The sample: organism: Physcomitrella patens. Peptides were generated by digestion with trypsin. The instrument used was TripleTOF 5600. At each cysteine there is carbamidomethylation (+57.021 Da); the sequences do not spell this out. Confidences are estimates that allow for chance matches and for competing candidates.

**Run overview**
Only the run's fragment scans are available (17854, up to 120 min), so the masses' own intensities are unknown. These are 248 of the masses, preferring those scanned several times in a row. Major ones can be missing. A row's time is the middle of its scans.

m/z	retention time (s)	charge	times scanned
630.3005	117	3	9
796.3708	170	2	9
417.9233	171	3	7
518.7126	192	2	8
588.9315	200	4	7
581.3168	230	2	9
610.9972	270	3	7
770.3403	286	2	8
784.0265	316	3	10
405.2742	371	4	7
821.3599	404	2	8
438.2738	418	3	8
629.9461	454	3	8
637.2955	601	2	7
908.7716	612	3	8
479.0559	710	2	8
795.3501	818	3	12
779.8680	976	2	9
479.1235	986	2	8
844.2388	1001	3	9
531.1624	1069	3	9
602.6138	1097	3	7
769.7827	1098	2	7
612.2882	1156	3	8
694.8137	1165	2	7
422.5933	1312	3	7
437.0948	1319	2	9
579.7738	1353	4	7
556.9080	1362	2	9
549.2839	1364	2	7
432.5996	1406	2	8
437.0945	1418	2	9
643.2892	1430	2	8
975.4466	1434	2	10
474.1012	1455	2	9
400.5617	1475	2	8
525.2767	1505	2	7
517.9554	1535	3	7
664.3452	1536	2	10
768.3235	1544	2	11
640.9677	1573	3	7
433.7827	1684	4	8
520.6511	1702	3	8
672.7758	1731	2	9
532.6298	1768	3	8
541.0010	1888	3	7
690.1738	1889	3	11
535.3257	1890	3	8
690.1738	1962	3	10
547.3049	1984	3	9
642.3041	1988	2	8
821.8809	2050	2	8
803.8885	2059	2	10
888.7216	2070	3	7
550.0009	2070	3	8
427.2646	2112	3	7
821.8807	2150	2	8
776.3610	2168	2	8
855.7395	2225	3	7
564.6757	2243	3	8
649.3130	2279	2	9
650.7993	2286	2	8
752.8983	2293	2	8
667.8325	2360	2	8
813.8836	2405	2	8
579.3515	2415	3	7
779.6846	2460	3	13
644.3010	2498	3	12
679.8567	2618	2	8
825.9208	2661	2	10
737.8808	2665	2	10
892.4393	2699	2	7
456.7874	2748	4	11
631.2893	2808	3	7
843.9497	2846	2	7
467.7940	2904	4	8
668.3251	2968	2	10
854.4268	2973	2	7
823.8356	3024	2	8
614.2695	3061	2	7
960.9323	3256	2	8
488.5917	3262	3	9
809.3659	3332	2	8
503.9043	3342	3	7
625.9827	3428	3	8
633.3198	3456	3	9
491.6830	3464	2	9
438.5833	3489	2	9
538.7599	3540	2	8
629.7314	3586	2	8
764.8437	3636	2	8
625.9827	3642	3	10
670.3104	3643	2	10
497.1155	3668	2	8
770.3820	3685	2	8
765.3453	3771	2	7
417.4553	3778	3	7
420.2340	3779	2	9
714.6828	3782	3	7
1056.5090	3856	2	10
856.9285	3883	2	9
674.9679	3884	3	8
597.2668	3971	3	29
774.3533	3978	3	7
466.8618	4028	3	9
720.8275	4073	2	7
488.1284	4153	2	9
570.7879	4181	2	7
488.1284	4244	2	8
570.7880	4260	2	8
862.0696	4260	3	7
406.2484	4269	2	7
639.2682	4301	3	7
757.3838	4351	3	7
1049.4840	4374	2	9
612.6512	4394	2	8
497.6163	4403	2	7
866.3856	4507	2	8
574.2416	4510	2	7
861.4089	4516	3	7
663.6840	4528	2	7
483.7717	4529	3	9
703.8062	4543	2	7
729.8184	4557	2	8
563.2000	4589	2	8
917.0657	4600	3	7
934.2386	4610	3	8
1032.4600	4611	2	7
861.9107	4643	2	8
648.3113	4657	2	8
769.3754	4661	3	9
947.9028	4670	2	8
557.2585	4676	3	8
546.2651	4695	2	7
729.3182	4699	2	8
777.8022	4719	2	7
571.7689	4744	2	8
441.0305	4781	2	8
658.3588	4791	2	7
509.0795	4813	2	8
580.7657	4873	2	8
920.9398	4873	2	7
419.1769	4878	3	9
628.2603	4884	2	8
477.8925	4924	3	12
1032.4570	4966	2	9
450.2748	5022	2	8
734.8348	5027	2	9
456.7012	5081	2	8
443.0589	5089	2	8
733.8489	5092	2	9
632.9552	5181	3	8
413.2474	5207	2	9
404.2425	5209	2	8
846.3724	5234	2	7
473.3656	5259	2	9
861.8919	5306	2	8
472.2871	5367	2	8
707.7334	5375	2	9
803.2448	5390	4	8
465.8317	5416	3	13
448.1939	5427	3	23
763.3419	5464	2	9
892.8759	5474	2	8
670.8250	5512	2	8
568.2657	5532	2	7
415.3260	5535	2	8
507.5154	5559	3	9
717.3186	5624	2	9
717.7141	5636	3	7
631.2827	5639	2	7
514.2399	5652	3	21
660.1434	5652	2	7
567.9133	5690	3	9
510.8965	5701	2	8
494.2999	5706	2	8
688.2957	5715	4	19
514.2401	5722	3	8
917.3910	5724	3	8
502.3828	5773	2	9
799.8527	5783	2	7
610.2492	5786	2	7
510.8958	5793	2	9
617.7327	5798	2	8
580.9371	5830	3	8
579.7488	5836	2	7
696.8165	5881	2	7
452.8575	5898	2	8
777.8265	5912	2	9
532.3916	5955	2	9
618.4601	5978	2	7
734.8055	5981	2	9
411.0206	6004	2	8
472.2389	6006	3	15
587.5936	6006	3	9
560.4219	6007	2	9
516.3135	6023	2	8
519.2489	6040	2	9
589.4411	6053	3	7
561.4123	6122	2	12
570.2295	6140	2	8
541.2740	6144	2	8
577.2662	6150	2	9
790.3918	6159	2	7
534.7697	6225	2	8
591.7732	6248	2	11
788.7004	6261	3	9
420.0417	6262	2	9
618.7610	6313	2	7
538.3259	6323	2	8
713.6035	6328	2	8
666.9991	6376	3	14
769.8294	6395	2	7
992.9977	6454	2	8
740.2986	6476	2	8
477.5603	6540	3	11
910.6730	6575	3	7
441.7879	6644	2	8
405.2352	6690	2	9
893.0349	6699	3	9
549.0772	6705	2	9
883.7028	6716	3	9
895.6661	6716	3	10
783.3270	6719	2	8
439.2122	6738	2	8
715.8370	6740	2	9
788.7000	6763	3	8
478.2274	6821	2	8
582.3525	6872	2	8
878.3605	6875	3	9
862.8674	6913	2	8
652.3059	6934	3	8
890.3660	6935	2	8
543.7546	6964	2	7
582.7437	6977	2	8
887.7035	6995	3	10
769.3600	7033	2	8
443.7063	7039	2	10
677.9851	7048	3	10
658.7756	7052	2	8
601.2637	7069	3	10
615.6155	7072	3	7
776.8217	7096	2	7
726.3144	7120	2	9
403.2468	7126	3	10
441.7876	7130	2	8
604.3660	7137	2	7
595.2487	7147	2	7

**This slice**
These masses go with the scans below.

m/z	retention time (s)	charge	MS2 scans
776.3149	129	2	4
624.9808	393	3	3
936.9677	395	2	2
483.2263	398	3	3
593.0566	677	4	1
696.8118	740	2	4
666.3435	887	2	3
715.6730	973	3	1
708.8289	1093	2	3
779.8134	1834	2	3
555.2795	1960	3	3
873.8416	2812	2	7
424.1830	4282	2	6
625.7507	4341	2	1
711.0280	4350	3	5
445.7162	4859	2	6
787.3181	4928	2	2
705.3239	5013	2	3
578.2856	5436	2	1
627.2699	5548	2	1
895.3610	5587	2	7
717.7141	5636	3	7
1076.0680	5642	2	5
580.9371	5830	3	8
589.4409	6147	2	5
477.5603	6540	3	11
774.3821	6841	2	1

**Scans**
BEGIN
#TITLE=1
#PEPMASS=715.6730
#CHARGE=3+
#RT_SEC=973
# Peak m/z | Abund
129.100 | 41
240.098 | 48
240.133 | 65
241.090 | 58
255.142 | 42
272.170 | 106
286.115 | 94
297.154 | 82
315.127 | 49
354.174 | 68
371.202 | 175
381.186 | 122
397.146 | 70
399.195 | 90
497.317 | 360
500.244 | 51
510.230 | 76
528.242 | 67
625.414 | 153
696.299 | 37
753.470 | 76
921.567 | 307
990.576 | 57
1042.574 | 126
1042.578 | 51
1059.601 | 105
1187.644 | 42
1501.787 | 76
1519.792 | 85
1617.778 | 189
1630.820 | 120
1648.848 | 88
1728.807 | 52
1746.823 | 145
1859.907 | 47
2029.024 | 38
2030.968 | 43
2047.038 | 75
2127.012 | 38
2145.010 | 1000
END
Putative peptide: GGGGGLEGEQQSS(+79.97)PAQKPKPR [0.95] or GGGGGLEGEQQS(+79.97)SPAQKPKPR [0.05]
Assignments for the first candidate: 2145.010 is parent, 497.317 is y4, 921.567 is y8, 1617.778 is y14, 371.202 is a6, 625.414 is y5, 1746.823 is y15, 381.186 is b6-H2O, 272.170 is y2, 286.115 is b5, 399.195 is b6, 1648.848 is y15-H3PO4, 1519.792 is y14-H3PO4, 297.154 is int(PAQ), 510.230 is b7-H2O, 753.470 is y6, 528.242 is b7, 990.576 is y9-H3PO4, 1728.807 is y15-H2O, 500.244 is a7, 1859.907 is y16, 2030.968 is y19, 255.142 is y2-NH3, 696.299 is b9-H2O

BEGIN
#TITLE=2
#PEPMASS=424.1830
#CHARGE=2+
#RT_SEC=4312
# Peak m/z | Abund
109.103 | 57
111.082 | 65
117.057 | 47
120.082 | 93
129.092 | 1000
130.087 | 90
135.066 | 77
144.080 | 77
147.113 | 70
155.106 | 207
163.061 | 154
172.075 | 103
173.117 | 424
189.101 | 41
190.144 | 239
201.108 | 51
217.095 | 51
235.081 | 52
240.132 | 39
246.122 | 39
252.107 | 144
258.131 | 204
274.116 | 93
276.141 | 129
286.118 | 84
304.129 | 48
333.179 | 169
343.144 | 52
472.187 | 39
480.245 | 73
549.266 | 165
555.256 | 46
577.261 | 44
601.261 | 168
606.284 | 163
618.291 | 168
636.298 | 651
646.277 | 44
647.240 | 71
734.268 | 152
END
Putative peptide: LSS(+79.97)FGEK [0.95]
Assignments: 636.298 is y6-H3PO4, 333.179 is y3, 549.266 is y5-H3PO4, 734.268 is y6, 120.082 is F immonium, 130.087 is y1-NH3, 480.245 is y4, 647.240 is y5, 147.113 is y1

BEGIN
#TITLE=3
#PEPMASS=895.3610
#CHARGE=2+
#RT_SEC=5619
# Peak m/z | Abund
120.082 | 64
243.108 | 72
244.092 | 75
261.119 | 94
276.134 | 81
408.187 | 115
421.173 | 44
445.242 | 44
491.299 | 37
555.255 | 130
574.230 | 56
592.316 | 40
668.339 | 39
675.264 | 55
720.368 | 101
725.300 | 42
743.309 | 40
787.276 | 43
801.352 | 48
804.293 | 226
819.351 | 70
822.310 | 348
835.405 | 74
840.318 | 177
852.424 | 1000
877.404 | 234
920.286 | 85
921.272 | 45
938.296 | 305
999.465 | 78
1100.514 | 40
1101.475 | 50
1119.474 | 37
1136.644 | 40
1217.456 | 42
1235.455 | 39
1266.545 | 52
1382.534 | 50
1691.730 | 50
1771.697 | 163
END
Putative peptide: no confident match

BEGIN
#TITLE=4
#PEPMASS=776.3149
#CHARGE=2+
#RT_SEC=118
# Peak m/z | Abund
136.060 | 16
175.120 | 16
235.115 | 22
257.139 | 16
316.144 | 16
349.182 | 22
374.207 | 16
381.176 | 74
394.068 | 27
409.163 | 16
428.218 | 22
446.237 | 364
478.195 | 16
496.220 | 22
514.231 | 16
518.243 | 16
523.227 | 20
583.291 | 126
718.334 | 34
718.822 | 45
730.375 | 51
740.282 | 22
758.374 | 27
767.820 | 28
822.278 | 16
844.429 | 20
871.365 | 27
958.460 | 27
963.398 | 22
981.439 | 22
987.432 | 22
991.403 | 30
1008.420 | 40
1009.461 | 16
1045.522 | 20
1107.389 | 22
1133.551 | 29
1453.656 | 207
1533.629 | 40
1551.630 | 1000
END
Putative peptide: (-17.03)-QDS(+79.97)LSNNFHPSSR [0.90] or (-17.03)-QDSLS(+79.97)NNFHPSSR [0.10]
Assignments for the first candidate: 1551.630 is parent, 446.237 is y4, 583.291 is y5, 730.375 is y6, 1008.420 is b9-H3PO4, 767.820 is parent-NH3²⁺, 394.068 is b3, 871.365 is b8-H3PO4, 958.460 is y8, 349.182 is y3, 428.218 is y4-H2O, 175.120 is y1, 514.231 is y9-H2O²⁺, 822.278 is b7

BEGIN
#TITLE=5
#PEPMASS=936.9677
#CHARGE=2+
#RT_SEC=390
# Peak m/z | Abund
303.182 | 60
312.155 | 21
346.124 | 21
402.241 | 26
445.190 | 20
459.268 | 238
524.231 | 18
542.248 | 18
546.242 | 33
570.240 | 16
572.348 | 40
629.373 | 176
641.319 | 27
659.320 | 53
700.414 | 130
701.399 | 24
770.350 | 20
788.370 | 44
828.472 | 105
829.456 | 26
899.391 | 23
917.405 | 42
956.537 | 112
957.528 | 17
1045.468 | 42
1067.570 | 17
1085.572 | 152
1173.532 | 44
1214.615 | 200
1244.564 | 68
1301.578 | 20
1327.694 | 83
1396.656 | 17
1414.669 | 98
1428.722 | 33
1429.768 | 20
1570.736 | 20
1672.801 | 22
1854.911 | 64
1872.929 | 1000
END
Putative peptide: VTEDTLEEQQAGIGVQR [0.99]
Assignments: 1872.929 is parent, 459.268 is y4, 1214.615 is y11, 629.373 is y6, 1085.572 is y10, 700.414 is y7, 956.537 is y9, 828.472 is y8, 1414.669 is b13, 1327.694 is y12, 1244.564 is b11, 303.182 is y2, 659.320 is b6, 1173.532 is b10, 788.370 is b7, 917.405 is b8, 1045.468 is b9, 572.348 is y5, 546.242 is b5, 1428.722 is y13, 641.319 is b6-H2O, 402.241 is y3, 899.391 is b8-H2O, 1672.801 is y15, 346.124 is int(TED), 312.155 is b3-H2O, 1301.578 is b12, 445.190 is b4, 1570.736 is b15, 770.350 is b7-H2O, 1396.656 is b13-H2O, 1067.570 is y10-H2O

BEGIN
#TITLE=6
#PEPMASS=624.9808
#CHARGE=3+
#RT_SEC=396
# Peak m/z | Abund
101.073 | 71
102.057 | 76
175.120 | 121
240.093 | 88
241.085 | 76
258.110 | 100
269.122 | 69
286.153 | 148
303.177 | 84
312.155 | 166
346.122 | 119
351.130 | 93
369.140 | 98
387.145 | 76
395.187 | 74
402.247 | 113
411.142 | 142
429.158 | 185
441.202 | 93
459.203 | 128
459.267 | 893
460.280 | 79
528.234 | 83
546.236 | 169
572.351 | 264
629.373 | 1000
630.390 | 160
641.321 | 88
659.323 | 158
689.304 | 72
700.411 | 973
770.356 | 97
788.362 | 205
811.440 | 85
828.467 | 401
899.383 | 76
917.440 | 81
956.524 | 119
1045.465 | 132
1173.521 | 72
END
The same neutral mass as scan 5, at another charge and at about the same time. Recurring here: scan 5's y2, y3, y4, y5, y6, y7, y8 and y9.
Putative peptide: VTEDTLEEQQAGIGVQR [0.99]
Assignments: 629.373 is y6, 700.411 is y7, 459.267 is y4, 828.467 is y8, 572.351 is y5, 788.362 is b7, 546.236 is b5, 312.155 is b3-H2O, 659.323 is b6, 286.153 is y2-NH3, 1045.465 is b9, 175.120 is y1, 956.524 is y9, 346.122 is int(TED), 402.247 is y3, 258.110 is int(EQ), 770.356 is b7-H2O, 641.321 is b6-H2O, 811.440 is y8-NH3, 303.177 is y2, 528.234 is b5-H2O, 1173.521 is b10

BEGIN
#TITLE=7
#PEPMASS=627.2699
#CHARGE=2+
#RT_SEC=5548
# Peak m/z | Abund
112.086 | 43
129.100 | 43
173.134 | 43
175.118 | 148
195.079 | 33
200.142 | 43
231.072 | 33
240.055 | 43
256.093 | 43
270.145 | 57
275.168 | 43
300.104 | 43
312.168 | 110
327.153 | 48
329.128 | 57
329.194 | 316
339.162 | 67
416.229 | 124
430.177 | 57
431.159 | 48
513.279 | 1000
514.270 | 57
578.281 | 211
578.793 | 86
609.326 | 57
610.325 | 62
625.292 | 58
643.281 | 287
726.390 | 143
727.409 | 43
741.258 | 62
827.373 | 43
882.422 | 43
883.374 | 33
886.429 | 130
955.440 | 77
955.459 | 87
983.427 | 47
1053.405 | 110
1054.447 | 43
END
Putative peptide: SLS(+79.97)CVNPSPGR [0.85] or S(+79.97)LSCVNPSPGR [0.15]
Assignments for the first candidate: 513.279 is y5, 329.194 is y3, 643.281 is b6-H3PO4, 578.281 is parent-H3PO4²⁺, 175.118 is y1, 726.390 is y7, 886.429 is y8, 416.229 is y4, 312.168 is y3-NH3, 1053.405 is y9, 955.440 is y9-H3PO4, 741.258 is b6, 270.145 is b3-H3PO4, 430.177 is b4-H3PO4, 112.086 is R-NH3 immonium, 827.373 is b8-H3PO4

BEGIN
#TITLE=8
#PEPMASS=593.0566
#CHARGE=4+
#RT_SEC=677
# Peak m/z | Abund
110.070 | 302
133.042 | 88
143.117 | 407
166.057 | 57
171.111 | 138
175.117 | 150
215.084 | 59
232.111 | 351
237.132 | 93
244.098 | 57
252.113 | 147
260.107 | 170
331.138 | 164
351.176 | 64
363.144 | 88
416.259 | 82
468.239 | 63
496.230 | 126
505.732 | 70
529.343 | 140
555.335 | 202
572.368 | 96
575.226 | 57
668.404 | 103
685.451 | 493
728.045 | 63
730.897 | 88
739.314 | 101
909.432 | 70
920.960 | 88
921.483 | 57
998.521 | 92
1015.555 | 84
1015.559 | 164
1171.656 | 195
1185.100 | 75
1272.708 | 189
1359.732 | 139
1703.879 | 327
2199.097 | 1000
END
Putative peptide: AVCVVHNETSTGVTNDIGAIRR [0.99]
Assignments: 2199.097 is y20, 685.451 is y6, 143.117 is a2, 232.111 is int(VC-CO), 1703.879 is y16, 110.070 is H immonium, 555.335 is y5-NH3, 1171.656 is y11, 1272.708 is y12, 260.107 is int(VC), 331.138 is b3, 1015.559 is y9, 175.117 is y1, 1359.732 is y13, 171.111 is b2, 572.368 is y5, 998.521 is y9-NH3, 920.960 is y17²⁺, 133.042 is C(cam) immonium, 730.897 is y14²⁺, 1185.100 is parent²⁺, 505.732 is b9²⁺, 909.432 is b8, 351.176 is int(VHN)

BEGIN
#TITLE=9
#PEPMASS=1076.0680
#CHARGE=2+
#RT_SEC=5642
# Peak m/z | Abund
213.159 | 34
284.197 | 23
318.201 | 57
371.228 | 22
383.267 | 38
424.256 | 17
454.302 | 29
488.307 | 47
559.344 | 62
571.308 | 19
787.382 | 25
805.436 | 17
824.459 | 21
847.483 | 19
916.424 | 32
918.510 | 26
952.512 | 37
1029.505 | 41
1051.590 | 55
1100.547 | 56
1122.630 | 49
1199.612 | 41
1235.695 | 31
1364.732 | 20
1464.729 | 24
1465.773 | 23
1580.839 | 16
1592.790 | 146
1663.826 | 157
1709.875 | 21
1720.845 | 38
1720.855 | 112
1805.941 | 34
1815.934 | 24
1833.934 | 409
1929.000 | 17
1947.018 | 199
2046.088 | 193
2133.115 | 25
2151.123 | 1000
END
Putative peptide: GVITAEDTELAVQHGAAGIIVS [0.99]
Assignments: 2151.123 is parent, 1833.934 is b19, 1947.018 is b20, 2046.088 is b21, 1663.826 is b17, 1592.790 is b16, 559.344 is y6, 318.201 is y3, 1100.547 is b11, 1051.590 is y11, 1122.630 is y12, 488.307 is y5, 1029.505 is b10, 1199.612 is b12, 383.267 is int(GIIV), 1720.845 is b18, 952.512 is y10, 213.159 is int(VI), 1805.941 is a19, 916.424 is b9, 1235.695 is y13, 787.382 is b8, 1464.729 is b14, 1815.934 is b19-H2O, 284.197 is int(LAV), 371.228 is b4, 1709.875 is y17, 824.459 is y9, 571.308 is b6, 424.256 is b5-H2O, 1929.000 is b20-H2O, 1580.839 is y16

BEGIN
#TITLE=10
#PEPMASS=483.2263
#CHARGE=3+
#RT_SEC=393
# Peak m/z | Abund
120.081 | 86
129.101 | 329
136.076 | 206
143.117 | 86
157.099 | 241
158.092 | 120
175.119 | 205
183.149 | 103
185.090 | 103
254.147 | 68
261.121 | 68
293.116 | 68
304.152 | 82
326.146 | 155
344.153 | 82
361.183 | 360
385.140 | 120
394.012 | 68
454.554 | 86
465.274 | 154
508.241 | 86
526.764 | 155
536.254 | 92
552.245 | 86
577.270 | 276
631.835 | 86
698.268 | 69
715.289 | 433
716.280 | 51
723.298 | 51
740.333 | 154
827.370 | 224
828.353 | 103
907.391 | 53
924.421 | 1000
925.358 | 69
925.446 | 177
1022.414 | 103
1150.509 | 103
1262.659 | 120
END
Putative peptide: SPIKPSYS(+79.97)FGER [0.99]
Assignments: 924.421 is y8-H3PO4, 361.183 is y3, 577.270 is y5-H3PO4, 157.099 is a2, 827.370 is y7-H3PO4, 136.076 is Y immonium, 175.119 is y1, 526.764 is y9-H3PO4²⁺, 740.333 is y6-H3PO4, 158.092 is y1-NH3, 1262.659 is y11-H3PO4, 185.090 is b2, 1022.414 is y8, 1150.509 is y9, 120.081 is F immonium, 508.241 is y4, 631.835 is y11-H3PO4²⁺, 344.153 is y3-NH3, 925.358 is y7

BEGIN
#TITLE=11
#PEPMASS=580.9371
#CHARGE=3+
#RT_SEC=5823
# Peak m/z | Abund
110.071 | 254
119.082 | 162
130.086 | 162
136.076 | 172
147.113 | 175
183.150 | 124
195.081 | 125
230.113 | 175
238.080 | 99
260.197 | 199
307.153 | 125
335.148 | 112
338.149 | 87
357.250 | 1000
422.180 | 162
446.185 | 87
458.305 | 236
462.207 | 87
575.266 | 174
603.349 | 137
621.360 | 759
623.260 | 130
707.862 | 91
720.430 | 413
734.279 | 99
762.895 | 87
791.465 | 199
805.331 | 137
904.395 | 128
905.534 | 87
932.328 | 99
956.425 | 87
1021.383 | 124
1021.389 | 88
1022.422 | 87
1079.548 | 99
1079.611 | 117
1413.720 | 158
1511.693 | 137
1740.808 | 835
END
Putative peptide: TQSGAHS(+79.97)SNAVYTPLK [0.40] or TQS(+79.97)GAHSSNAVYTPLK [0.40] or TQSGAHSS(+79.97)NAVYTPLK [0.15]
Assignments for the first candidate: 357.250 is y3, 1740.808 is parent, 621.360 is y5, 720.430 is y6, 110.071 is H immonium, 458.305 is y4, 260.197 is y2, 791.465 is y7, 147.113 is y1, 230.113 is b2, 575.266 is parent-NH3³⁺, 136.076 is Y immonium, 130.086 is y1-NH3, 1413.720 is y14-H3PO4, 603.349 is y5-H2O, 1511.693 is y14, 1021.383 is b10, 932.328 is b9-H2O, 462.207 is b10-H3PO4²⁺

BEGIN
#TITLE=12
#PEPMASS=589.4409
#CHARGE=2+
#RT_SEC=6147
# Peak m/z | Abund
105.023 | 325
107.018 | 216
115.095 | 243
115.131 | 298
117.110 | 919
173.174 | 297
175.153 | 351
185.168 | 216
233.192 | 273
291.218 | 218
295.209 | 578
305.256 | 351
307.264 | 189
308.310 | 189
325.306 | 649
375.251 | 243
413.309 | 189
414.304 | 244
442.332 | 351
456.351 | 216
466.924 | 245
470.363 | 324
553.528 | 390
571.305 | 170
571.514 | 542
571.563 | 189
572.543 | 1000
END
Putative peptide: no peptide assigned

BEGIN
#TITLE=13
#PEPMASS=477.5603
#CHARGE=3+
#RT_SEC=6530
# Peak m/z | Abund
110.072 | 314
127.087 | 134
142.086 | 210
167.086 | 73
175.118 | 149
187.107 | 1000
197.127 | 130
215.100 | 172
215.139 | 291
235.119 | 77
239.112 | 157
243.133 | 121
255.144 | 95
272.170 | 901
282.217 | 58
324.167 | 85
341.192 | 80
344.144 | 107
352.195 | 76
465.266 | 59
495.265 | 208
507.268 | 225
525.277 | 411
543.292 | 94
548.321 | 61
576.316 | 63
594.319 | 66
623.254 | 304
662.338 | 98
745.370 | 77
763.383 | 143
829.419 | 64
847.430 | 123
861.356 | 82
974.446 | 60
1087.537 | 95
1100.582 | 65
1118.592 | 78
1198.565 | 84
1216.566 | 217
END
Putative peptide: DVEIITHPSS(+79.97)PR [0.98]
Assignments: 187.107 is a2, 272.170 is y2, 525.277 is y5-H3PO4, 110.072 is H immonium, 623.254 is y5, 215.139 is int(IT), 1216.566 is y10, 215.100 is b2, 239.112 is int(TH), 175.118 is y1, 763.383 is y7-H3PO4, 197.127 is int(IT-H2O), 243.133 is int(EI), 344.144 is b3, 662.338 is y6-H3PO4, 1087.537 is y9, 255.144 is y2-NH3, 1198.565 is y10-H2O, 861.356 is y7, 341.192 is y3-H3PO4, 1118.592 is y10-H3PO4, 235.119 is int(HP), 352.195 is int(ITH), 974.446 is y8

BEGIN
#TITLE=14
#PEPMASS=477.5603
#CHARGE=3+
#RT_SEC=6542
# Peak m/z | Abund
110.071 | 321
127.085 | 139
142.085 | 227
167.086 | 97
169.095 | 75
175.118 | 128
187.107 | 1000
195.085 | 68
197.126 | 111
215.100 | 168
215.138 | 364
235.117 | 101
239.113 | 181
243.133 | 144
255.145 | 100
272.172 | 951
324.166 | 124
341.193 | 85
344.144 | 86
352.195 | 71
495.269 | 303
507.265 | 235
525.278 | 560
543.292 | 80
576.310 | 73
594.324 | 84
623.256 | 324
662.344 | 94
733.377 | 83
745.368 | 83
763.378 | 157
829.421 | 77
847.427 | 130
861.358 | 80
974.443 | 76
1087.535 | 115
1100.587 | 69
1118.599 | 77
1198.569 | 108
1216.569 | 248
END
Same precursor as scan 13 and at about the same time. The peaks in common include that scan's b3, y1, y2, y5, y7, y8, y9 and y10.
Putative peptide: DVEIITHPSS(+79.97)PR [0.95]
Assignments: 187.107 is a2, 272.172 is y2, 525.278 is y5-H3PO4, 215.138 is int(IT), 623.256 is y5, 110.071 is H immonium, 1216.569 is y10, 239.113 is int(TH), 215.100 is b2, 763.378 is y7-H3PO4, 243.133 is int(EI), 175.118 is y1, 1087.535 is y9, 197.126 is int(IT-H2O), 1198.569 is y10-H2O, 235.117 is int(HP), 255.145 is y2-NH3, 662.344 is y6-H3PO4, 344.144 is b3, 341.193 is y3-H3PO4, 861.358 is y7, 1118.599 is y10-H3PO4, 974.443 is y8, 352.195 is int(ITH)

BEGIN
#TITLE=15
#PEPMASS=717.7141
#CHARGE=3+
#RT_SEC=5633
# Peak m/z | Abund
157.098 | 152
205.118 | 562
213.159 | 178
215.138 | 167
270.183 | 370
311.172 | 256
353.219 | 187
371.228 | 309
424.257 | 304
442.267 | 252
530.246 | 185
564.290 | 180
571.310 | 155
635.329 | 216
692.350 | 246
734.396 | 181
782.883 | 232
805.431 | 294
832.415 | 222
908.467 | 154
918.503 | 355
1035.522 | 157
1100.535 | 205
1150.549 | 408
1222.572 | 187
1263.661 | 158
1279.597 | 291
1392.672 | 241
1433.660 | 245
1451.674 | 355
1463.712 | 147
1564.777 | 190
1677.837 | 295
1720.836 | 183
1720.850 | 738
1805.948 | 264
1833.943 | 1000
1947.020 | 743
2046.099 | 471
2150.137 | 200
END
The same neutral mass as scan 9, in a different charge state and at about the same time. Shared peaks include scan 9's b4, b6, b11, b18, b19, b20 and b21.
Putative peptide: GVITAEDTELAVQHGAAGIIVS [0.99]
Assignments: 1833.943 is b19, 1947.020 is b20, 1720.850 is b18, 205.118 is y2, 2046.099 is b21, 270.183 is b3, 371.228 is b4, 424.257 is b5-H2O, 1805.948 is a19, 442.267 is b5, 832.415 is b17²⁺, 1100.535 is b11, 353.219 is b4-H2O, 213.159 is int(VI), 215.138 is int(IT), 571.310 is b6, 908.467 is b19-H2O²⁺, 157.098 is b2

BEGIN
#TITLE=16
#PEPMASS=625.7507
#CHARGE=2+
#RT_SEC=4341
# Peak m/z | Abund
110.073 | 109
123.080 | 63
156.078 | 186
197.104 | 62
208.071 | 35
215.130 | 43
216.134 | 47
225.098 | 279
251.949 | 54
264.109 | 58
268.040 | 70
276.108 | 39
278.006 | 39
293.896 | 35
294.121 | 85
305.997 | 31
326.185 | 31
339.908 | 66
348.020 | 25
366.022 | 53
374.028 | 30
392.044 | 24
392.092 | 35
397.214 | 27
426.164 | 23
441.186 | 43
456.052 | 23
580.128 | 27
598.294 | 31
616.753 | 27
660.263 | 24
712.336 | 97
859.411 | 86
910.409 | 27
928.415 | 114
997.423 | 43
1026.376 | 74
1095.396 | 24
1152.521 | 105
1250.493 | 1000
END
Putative peptide: SHS(+79.97)FGGGGSAGLH [0.99]
Assignments: 1250.493 is parent, 225.098 is b2, 156.078 is y1, 928.415 is y11-H3PO4, 110.073 is H immonium, 712.336 is y9, 859.411 is y10, 294.121 is b3-H3PO4, 197.104 is a2, 441.186 is b4-H3PO4, 392.092 is b3, 326.185 is y3, 598.294 is y7, 616.753 is parent-H2O²⁺, 397.214 is y4

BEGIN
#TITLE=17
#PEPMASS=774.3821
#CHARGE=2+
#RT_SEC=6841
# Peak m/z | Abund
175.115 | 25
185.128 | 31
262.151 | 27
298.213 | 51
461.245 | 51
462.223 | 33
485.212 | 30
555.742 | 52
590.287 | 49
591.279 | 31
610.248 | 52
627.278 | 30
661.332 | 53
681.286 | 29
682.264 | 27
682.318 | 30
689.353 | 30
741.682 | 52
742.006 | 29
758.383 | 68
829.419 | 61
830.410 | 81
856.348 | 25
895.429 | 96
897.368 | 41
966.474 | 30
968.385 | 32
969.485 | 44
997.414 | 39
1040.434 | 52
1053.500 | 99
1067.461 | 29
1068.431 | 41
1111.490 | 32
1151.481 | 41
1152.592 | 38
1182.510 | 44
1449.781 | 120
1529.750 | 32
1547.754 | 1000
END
Putative peptide: IAIVSAHS(+79.97)VETGQR [0.99]
Assignments: 1547.754 is parent, 1053.500 is y10-H3PO4, 895.429 is y8-H3PO4, 758.383 is y7-H3PO4, 298.213 is b3, 461.245 is y4, 590.287 is y5, 1151.481 is y10, 185.128 is b2, 689.353 is y6, 682.318 is y12²⁺, 966.474 is y9-H3PO4, 175.115 is y1, 856.348 is y7

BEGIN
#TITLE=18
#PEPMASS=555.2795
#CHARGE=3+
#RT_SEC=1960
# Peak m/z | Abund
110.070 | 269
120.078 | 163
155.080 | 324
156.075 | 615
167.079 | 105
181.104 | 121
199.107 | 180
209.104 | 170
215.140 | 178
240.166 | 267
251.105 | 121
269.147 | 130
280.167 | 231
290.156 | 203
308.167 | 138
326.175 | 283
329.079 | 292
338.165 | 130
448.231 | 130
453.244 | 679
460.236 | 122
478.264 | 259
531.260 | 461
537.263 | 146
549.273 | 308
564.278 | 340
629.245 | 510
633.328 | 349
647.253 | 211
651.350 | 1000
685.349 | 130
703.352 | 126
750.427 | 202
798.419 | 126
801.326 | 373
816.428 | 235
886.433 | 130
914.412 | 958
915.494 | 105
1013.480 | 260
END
Putative peptide: HAVS(+79.97)ATPGLVPTPSLH [0.85] or HAVSAT(+79.97)PGLVPTPSLH [0.15]
Assignments for the first candidate: 651.350 is y6, 914.412 is b9, 453.244 is y4, 156.075 is y1, 629.245 is b6-H2O, 801.326 is b8, 633.328 is y6-H2O, 155.080 is int(PG), 549.273 is parent-H2O³⁺, 326.175 is y6²⁺, 110.070 is H immonium, 1013.480 is b10, 816.428 is b9-H3PO4, 647.253 is b6, 290.156 is b3-H2O, 199.107 is int(TP), 209.104 is b2, 308.167 is b3, 448.231 is b5-H3PO4, 703.352 is b8-H3PO4, 915.494 is b10-H3PO4

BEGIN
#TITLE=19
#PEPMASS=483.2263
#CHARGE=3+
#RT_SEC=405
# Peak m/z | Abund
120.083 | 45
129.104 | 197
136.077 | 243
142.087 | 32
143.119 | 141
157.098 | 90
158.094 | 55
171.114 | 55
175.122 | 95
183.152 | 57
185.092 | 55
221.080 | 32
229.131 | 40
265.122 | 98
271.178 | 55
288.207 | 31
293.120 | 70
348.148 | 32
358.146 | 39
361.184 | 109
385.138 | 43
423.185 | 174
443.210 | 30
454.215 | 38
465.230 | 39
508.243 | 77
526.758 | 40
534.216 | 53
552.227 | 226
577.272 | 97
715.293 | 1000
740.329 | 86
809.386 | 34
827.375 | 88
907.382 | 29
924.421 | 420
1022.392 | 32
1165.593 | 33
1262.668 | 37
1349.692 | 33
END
Same precursor as scan 10 and at about the same time. Recurring here: that scan's b2, y1, y3, y4 and y8.
Putative peptide: SPIKPSYS(+79.97)FGER [0.98]
Assignments: 924.421 is y8-H3PO4, 136.077 is Y immonium, 361.184 is y3, 577.272 is y5-H3PO4, 175.122 is y1, 157.098 is a2, 827.375 is y7-H3PO4, 740.329 is y6-H3PO4, 508.243 is y4, 158.094 is y1-NH3, 185.092 is b2, 120.083 is F immonium, 526.758 is y9-H3PO4²⁺, 454.215 is y11³⁺, 1262.668 is y11-H3PO4, 1165.593 is y10-H3PO4, 1022.392 is y8

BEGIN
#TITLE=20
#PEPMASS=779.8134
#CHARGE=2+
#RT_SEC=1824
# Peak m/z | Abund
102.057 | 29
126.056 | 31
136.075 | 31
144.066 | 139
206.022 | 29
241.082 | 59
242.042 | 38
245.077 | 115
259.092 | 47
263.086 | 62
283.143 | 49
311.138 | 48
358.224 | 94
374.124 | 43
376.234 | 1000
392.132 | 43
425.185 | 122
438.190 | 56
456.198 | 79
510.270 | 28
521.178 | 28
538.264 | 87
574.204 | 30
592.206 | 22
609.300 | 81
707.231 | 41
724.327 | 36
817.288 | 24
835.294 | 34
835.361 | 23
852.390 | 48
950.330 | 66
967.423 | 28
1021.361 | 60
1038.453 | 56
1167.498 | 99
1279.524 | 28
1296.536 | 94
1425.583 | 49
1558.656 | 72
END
Putative peptide: YFNIADQDAEEED [0.99]
Assignments: 425.185 is b3, 245.077 is y2-H2O, 1167.498 is b10, 1296.536 is b11, 538.264 is b4, 609.300 is b5, 950.330 is y8, 263.086 is y2, 1021.361 is y9, 241.082 is int(EE-H2O), 1038.453 is b9, 283.143 is a2, 1425.583 is b12, 852.390 is b7, 311.138 is b2, 259.092 is int(EE), 374.124 is y3-H2O, 392.132 is y3, 707.231 is y6, 724.327 is b6, 835.294 is y7, 136.075 is Y immonium, 574.204 is y5-H2O, 967.423 is b8, 521.178 is y4, 510.270 is a4, 1279.524 is b11-NH3, 817.288 is y7-H2O, 835.361 is b7-NH3, 592.206 is y5

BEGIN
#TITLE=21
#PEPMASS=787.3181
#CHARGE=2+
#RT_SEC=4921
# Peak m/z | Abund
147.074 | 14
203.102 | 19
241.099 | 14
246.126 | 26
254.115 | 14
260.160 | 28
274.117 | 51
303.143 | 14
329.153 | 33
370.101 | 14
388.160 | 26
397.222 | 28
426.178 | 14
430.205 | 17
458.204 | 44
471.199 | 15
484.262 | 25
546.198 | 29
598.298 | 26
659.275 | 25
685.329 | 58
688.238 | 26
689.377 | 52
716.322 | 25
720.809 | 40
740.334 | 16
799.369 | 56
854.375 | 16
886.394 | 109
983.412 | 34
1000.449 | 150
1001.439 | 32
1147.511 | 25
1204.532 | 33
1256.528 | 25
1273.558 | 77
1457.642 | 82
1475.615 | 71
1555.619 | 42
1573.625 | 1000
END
Putative peptide: TTS(+79.97)GFNSNSNSHLQ [0.95]
Assignments: 1573.625 is parent, 1000.449 is y9, 886.394 is y8, 1273.558 is y12-H3PO4, 685.329 is y6, 799.369 is y7, 983.412 is y9-NH3, 1204.532 is y11, 397.222 is y3, 260.160 is y2, 598.298 is y5, 688.238 is b6, 1147.511 is y10, 203.102 is b2, 147.074 is y1, 370.101 is b3

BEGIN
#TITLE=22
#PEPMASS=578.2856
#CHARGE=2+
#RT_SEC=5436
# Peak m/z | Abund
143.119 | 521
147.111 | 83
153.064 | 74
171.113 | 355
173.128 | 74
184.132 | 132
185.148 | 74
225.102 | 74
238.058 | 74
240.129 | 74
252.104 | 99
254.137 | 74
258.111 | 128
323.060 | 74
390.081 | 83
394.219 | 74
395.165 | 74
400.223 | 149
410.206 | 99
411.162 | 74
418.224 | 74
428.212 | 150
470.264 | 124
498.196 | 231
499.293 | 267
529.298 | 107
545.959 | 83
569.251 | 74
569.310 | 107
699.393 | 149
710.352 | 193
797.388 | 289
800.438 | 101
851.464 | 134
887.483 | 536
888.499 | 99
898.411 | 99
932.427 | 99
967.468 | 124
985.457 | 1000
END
Putative peptide: AVSTSLVSPS(+79.97)K [0.90] or AVSTSLVS(+79.97)PSK [0.10]
Assignments for the first candidate: 985.457 is y9, 887.483 is y9-H3PO4, 143.119 is a2, 171.113 is b2, 797.388 is y7, 499.293 is y5-H3PO4, 498.196 is y4, 710.352 is y6, 428.212 is b5-H2O, 400.223 is y4-H3PO4, 699.393 is y7-H3PO4, 967.468 is y9-H2O, 529.298 is parent-H3PO4²⁺, 800.438 is y8-H3PO4, 898.411 is y8, 147.111 is y1, 411.162 is y3

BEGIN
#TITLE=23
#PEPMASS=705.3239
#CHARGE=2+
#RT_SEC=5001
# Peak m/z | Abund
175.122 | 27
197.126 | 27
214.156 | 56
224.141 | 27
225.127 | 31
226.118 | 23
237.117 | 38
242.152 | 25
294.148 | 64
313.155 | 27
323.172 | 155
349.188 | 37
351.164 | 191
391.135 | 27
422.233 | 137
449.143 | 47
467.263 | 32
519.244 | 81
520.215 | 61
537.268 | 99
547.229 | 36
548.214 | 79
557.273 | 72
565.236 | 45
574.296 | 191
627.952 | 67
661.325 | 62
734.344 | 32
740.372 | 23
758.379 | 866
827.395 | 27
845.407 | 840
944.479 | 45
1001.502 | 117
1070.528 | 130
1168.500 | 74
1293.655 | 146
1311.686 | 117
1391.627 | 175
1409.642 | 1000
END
Putative peptide: QLS(+79.97)GVSPSPQSSR [0.99]
Assignments: 1409.642 is parent, 758.379 is y7, 845.407 is y8, 574.296 is y5, 1070.528 is y11-H3PO4, 1001.502 is y10, 548.214 is b5-NH3, 1168.500 is y11, 557.273 is y5-NH3, 661.325 is y6, 214.156 is a2, 449.143 is b4-NH3, 565.236 is b5, 944.479 is y9, 349.188 is y3, 547.229 is b5-H2O, 467.263 is b5-H3PO4, 225.127 is b2-NH3, 175.122 is y1, 827.395 is y8-H2O, 224.141 is b2-H2O, 391.135 is b3-H2O, 242.152 is b2, 226.118 is int(PQ), 740.372 is y7-H2O

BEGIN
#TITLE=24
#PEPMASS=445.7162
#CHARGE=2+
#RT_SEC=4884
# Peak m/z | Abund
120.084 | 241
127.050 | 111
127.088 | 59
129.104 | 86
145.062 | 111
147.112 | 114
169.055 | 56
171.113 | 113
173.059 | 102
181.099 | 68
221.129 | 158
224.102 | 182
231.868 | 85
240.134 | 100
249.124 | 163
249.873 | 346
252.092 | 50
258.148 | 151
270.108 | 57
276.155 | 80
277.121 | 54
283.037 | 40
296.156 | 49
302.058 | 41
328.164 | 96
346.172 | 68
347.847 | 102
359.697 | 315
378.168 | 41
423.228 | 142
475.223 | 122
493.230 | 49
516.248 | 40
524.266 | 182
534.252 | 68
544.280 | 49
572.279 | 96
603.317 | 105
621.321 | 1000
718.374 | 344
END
Putative peptide: DGPPTFEK [0.99]
Assignments: 621.321 is y5, 718.374 is y6, 359.697 is y6²⁺, 524.266 is y4, 249.124 is int(TF), 221.129 is int(TF-CO), 258.148 is y2-H2O, 423.228 is y3, 147.112 is y1, 145.062 is a2, 603.317 is y5-H2O, 328.164 is int(PTF-H2O), 276.155 is y2, 346.172 is int(PTF), 270.108 is b3

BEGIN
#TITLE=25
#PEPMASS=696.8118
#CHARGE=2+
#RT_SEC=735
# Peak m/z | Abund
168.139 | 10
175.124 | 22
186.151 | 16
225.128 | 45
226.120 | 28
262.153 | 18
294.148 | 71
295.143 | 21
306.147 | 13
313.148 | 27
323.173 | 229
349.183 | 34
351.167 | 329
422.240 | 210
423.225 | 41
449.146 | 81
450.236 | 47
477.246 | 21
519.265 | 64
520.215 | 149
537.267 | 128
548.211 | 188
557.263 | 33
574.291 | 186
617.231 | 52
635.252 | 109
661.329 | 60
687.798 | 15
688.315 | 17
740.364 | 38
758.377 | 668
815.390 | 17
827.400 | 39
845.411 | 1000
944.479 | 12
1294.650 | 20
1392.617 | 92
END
Compared with scan 23, the neutral mass is about 17.02 Da lighter. Recurring here: that scan's y3, y5, y6, y7, y8 and y9. Shifted by that mass: scan 23's b2 to 225.128, b5 to 548.211.
Putative peptide: (-17.03)-QLS(+79.97)GVSPSPQSSR [0.99]
Assignments: 845.411 is y8, 758.377 is y7, 351.167 is b4-H3PO4, 548.211 is b5, 574.291 is y5, 520.215 is a5, 537.267 is b6-H3PO4, 635.252 is b6, 1392.617 is parent, 449.146 is b4, 294.148 is b3-H3PO4, 661.329 is y6, 617.231 is b6-H2O, 450.236 is b5-H3PO4, 225.128 is b2, 827.400 is y8-H2O, 740.364 is y7-H2O, 349.183 is y3, 557.263 is y5-NH3, 226.120 is int(PQ), 477.246 is y4, 262.153 is y2, 687.798 is parent-H2O²⁺, 944.479 is y9

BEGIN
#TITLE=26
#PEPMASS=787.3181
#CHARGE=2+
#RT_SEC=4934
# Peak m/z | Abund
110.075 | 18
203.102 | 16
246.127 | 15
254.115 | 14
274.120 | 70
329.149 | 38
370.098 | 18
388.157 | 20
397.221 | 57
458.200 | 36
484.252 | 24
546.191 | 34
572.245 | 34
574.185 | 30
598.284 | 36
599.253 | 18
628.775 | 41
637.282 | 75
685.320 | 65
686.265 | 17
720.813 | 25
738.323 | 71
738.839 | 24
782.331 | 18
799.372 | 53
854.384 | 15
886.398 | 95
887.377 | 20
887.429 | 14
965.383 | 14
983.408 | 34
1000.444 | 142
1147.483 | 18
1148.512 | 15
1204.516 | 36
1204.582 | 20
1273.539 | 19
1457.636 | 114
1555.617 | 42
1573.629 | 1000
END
Same precursor as scan 21 and at about the same time. Shared peaks include that scan's b3, y3, y5, y6, y7, y8, y9 and y11.
Putative peptide: TTS(+79.97)GFNSNSNSHLQ [0.99]
Assignments: 1573.629 is parent, 1000.444 is y9, 886.398 is y8, 637.282 is y12-H3PO4²⁺, 738.323 is parent-H3PO4²⁺, 685.320 is y6, 397.221 is y3, 799.372 is y7, 329.149 is b4-H3PO4, 1204.516 is y11, 598.284 is y5, 983.408 is y9-NH3, 546.191 is a5, 574.185 is b5, 484.252 is y4, 1273.539 is y12-H3PO4, 370.098 is b3, 782.331 is y7-NH3, 686.265 is y12²⁺, 203.102 is b2

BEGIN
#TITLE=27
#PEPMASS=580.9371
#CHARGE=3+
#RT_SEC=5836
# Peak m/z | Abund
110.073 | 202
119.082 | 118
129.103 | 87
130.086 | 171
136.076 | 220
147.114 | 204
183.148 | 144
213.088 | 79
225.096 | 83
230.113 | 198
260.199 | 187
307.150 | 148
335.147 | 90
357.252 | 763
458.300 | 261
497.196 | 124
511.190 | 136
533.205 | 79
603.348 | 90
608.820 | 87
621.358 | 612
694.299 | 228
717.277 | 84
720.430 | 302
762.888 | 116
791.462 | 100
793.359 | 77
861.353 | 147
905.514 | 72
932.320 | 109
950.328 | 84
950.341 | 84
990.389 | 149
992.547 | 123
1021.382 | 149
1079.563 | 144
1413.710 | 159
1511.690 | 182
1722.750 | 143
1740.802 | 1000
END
Putative peptide: TQS(+79.97)GAHSSNAVYTPLK [0.98]
Assignments: 1740.802 is parent, 357.252 is y3, 621.358 is y5, 720.430 is y6, 458.300 is y4, 136.076 is Y immonium, 147.114 is y1, 110.073 is H immonium, 230.113 is b2, 260.199 is y2, 1511.690 is y14, 130.086 is y1-NH3, 1413.710 is y14-H3PO4, 1021.382 is b10, 1079.563 is y10, 511.190 is b10²⁺, 992.547 is y9, 932.320 is b9-H2O, 791.462 is y7, 603.348 is y5-H2O, 129.103 is y1-H2O, 608.820 is y11²⁺, 950.341 is b9, 213.088 is b2-NH3, 905.514 is y8

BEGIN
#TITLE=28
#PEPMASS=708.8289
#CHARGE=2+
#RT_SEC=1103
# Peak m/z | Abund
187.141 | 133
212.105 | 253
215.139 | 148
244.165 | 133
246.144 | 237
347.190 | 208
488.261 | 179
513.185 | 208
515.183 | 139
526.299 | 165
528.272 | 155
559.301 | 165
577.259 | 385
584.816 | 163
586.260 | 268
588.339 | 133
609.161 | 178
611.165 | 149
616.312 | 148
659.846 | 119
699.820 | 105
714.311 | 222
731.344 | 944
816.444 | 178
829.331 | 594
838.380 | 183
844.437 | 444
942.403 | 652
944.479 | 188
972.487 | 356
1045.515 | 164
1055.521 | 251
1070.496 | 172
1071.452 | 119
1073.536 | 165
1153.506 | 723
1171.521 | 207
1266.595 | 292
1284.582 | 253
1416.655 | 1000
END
Putative peptide: RVYS(+79.97)AGDIQTLN [0.99]
Assignments: 1416.655 is parent, 731.344 is b7-H3PO4, 1153.506 is b10-H2O, 942.403 is b8, 829.331 is b7, 844.437 is b8-H3PO4, 577.259 is b10-H2O²⁺, 972.487 is b9-H3PO4, 1266.595 is b11-H2O, 586.260 is b10²⁺, 1284.582 is b11, 246.144 is y2, 714.311 is b6, 347.190 is y3, 1171.521 is b10, 488.261 is b4-H3PO4, 1073.536 is b10-H3PO4, 559.301 is b5-H3PO4, 215.139 is int(TL), 616.312 is b6-H3PO4, 588.339 is y5, 659.846 is parent-H3PO4²⁺, 699.820 is parent-H2O²⁺

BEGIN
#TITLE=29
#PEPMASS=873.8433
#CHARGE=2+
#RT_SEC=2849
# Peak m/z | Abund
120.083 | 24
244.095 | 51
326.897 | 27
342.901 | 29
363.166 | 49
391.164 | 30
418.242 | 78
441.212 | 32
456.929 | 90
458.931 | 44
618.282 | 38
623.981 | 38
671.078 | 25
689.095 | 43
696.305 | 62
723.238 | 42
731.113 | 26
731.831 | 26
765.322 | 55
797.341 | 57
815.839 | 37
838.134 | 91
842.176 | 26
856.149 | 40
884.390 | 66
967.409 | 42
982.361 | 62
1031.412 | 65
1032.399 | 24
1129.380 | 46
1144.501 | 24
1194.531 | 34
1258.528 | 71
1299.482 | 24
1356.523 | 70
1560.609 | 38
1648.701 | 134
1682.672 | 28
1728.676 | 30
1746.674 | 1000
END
Putative peptide: DAGFGGLM(+15.99)STAS(+79.97)DM(+15.99)FK [0.98]
Assignments: 1746.674 is parent, 1258.528 is y12-H3PO4, 1356.523 is y12, 884.390 is y8-H3PO4, 1031.412 is y9-H3PO4, 982.361 is y8, 696.305 is y6-H3PO4, 797.341 is y7-H3PO4, 765.322 is b8, 244.095 is b3, 363.166 is a4, 1129.380 is y9, 723.238 is y5, 1560.609 is y14, 618.282 is b7, 441.212 is y3, 391.164 is b4, 731.831 is y14-H3PO4²⁺, 120.083 is F immonium, 1299.482 is y11, 1144.501 is y10-H3PO4

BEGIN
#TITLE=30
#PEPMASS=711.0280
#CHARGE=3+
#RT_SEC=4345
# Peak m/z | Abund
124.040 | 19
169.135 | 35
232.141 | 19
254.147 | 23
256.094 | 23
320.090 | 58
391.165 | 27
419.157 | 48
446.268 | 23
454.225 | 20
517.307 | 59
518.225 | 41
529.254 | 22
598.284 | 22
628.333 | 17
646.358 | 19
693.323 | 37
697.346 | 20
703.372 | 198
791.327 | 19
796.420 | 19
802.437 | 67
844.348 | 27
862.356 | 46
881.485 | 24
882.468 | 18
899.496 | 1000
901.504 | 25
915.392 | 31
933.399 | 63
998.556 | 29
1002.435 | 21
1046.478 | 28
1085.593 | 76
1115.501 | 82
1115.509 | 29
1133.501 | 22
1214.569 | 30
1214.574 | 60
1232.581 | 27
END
Putative peptide: GM(+15.99)DVVDTGAALSVPVGEATLGR [0.99]
Assignments: 899.496 is y9, 703.372 is y7, 1115.501 is b12-H2O, 1085.593 is y11, 802.437 is y8, 933.399 is b10, 1214.574 is b13-H2O, 517.307 is y5, 320.090 is b3, 419.157 is b4, 862.356 is b9, 518.225 is b5, 915.392 is b10-H2O, 998.556 is y10, 1046.478 is b11, 391.165 is a4, 844.348 is b9-H2O, 1232.581 is b13, 881.485 is y9-H2O, 254.147 is int(PVG), 256.094 is b3-CH4SO, 446.268 is y4, 1133.501 is b12, 454.225 is b5-CH4SO, 791.327 is b8, 646.358 is y6, 232.141 is y2, 882.468 is y9-NH3, 628.333 is y6-H2O

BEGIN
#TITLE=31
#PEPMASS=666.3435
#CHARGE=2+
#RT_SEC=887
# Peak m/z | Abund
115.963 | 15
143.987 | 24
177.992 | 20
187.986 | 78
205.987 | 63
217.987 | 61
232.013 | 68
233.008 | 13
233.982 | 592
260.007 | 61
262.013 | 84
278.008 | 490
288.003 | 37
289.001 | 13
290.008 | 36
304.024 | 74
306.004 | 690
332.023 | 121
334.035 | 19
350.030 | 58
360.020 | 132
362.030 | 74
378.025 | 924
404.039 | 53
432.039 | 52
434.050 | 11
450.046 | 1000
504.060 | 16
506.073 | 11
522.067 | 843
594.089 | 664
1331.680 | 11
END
Putative peptide: EKASASTVEQGPK [0.60]
Assignments: 1331.680 is parent

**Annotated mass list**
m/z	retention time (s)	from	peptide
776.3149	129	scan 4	(-17.03)-QDS(+79.97)LSNNFHPSSR (site uncertain)
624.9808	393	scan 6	VTEDTLEEQQAGIGVQR
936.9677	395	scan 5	VTEDTLEEQQAGIGVQR
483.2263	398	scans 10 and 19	SPIKPSYS(+79.97)FGER
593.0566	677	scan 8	AVCVVHNETSTGVTNDIGAIRR
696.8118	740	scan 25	(-17.03)-QLS(+79.97)GVSPSPQSSR
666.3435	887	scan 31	EKASASTVEQGPK (uncertain)
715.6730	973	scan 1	GGGGGLEGEQQSS(+79.97)PAQKPKPR (site uncertain)
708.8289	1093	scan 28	RVYS(+79.97)AGDIQTLN
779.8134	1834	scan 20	YFNIADQDAEEED
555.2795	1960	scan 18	HAVS(+79.97)ATPGLVPTPSLH (site uncertain)
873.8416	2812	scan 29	DAGFGGLM(+15.99)STAS(+79.97)DM(+15.99)FK
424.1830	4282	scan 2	LSS(+79.97)FGEK
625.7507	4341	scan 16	SHS(+79.97)FGGGGSAGLH
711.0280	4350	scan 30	GM(+15.99)DVVDTGAALSVPVGEATLGR
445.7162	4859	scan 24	DGPPTFEK
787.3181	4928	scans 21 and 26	TTS(+79.97)GFNSNSNSHLQ
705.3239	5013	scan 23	QLS(+79.97)GVSPSPQSSR
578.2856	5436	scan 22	AVSTSLVSPS(+79.97)K (site uncertain)
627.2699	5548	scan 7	SLS(+79.97)CVNPSPGR (site uncertain)
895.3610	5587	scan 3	unlabelled
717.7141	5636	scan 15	GVITAEDTELAVQHGAAGIIVS
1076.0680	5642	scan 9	GVITAEDTELAVQHGAAGIIVS
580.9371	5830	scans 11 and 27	TQS(+79.97)GAHSSNAVYTPLK
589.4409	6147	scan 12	unlabelled
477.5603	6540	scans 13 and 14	DVEIITHPSS(+79.97)PR
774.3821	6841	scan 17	IAIVSAHS(+79.97)VETGQR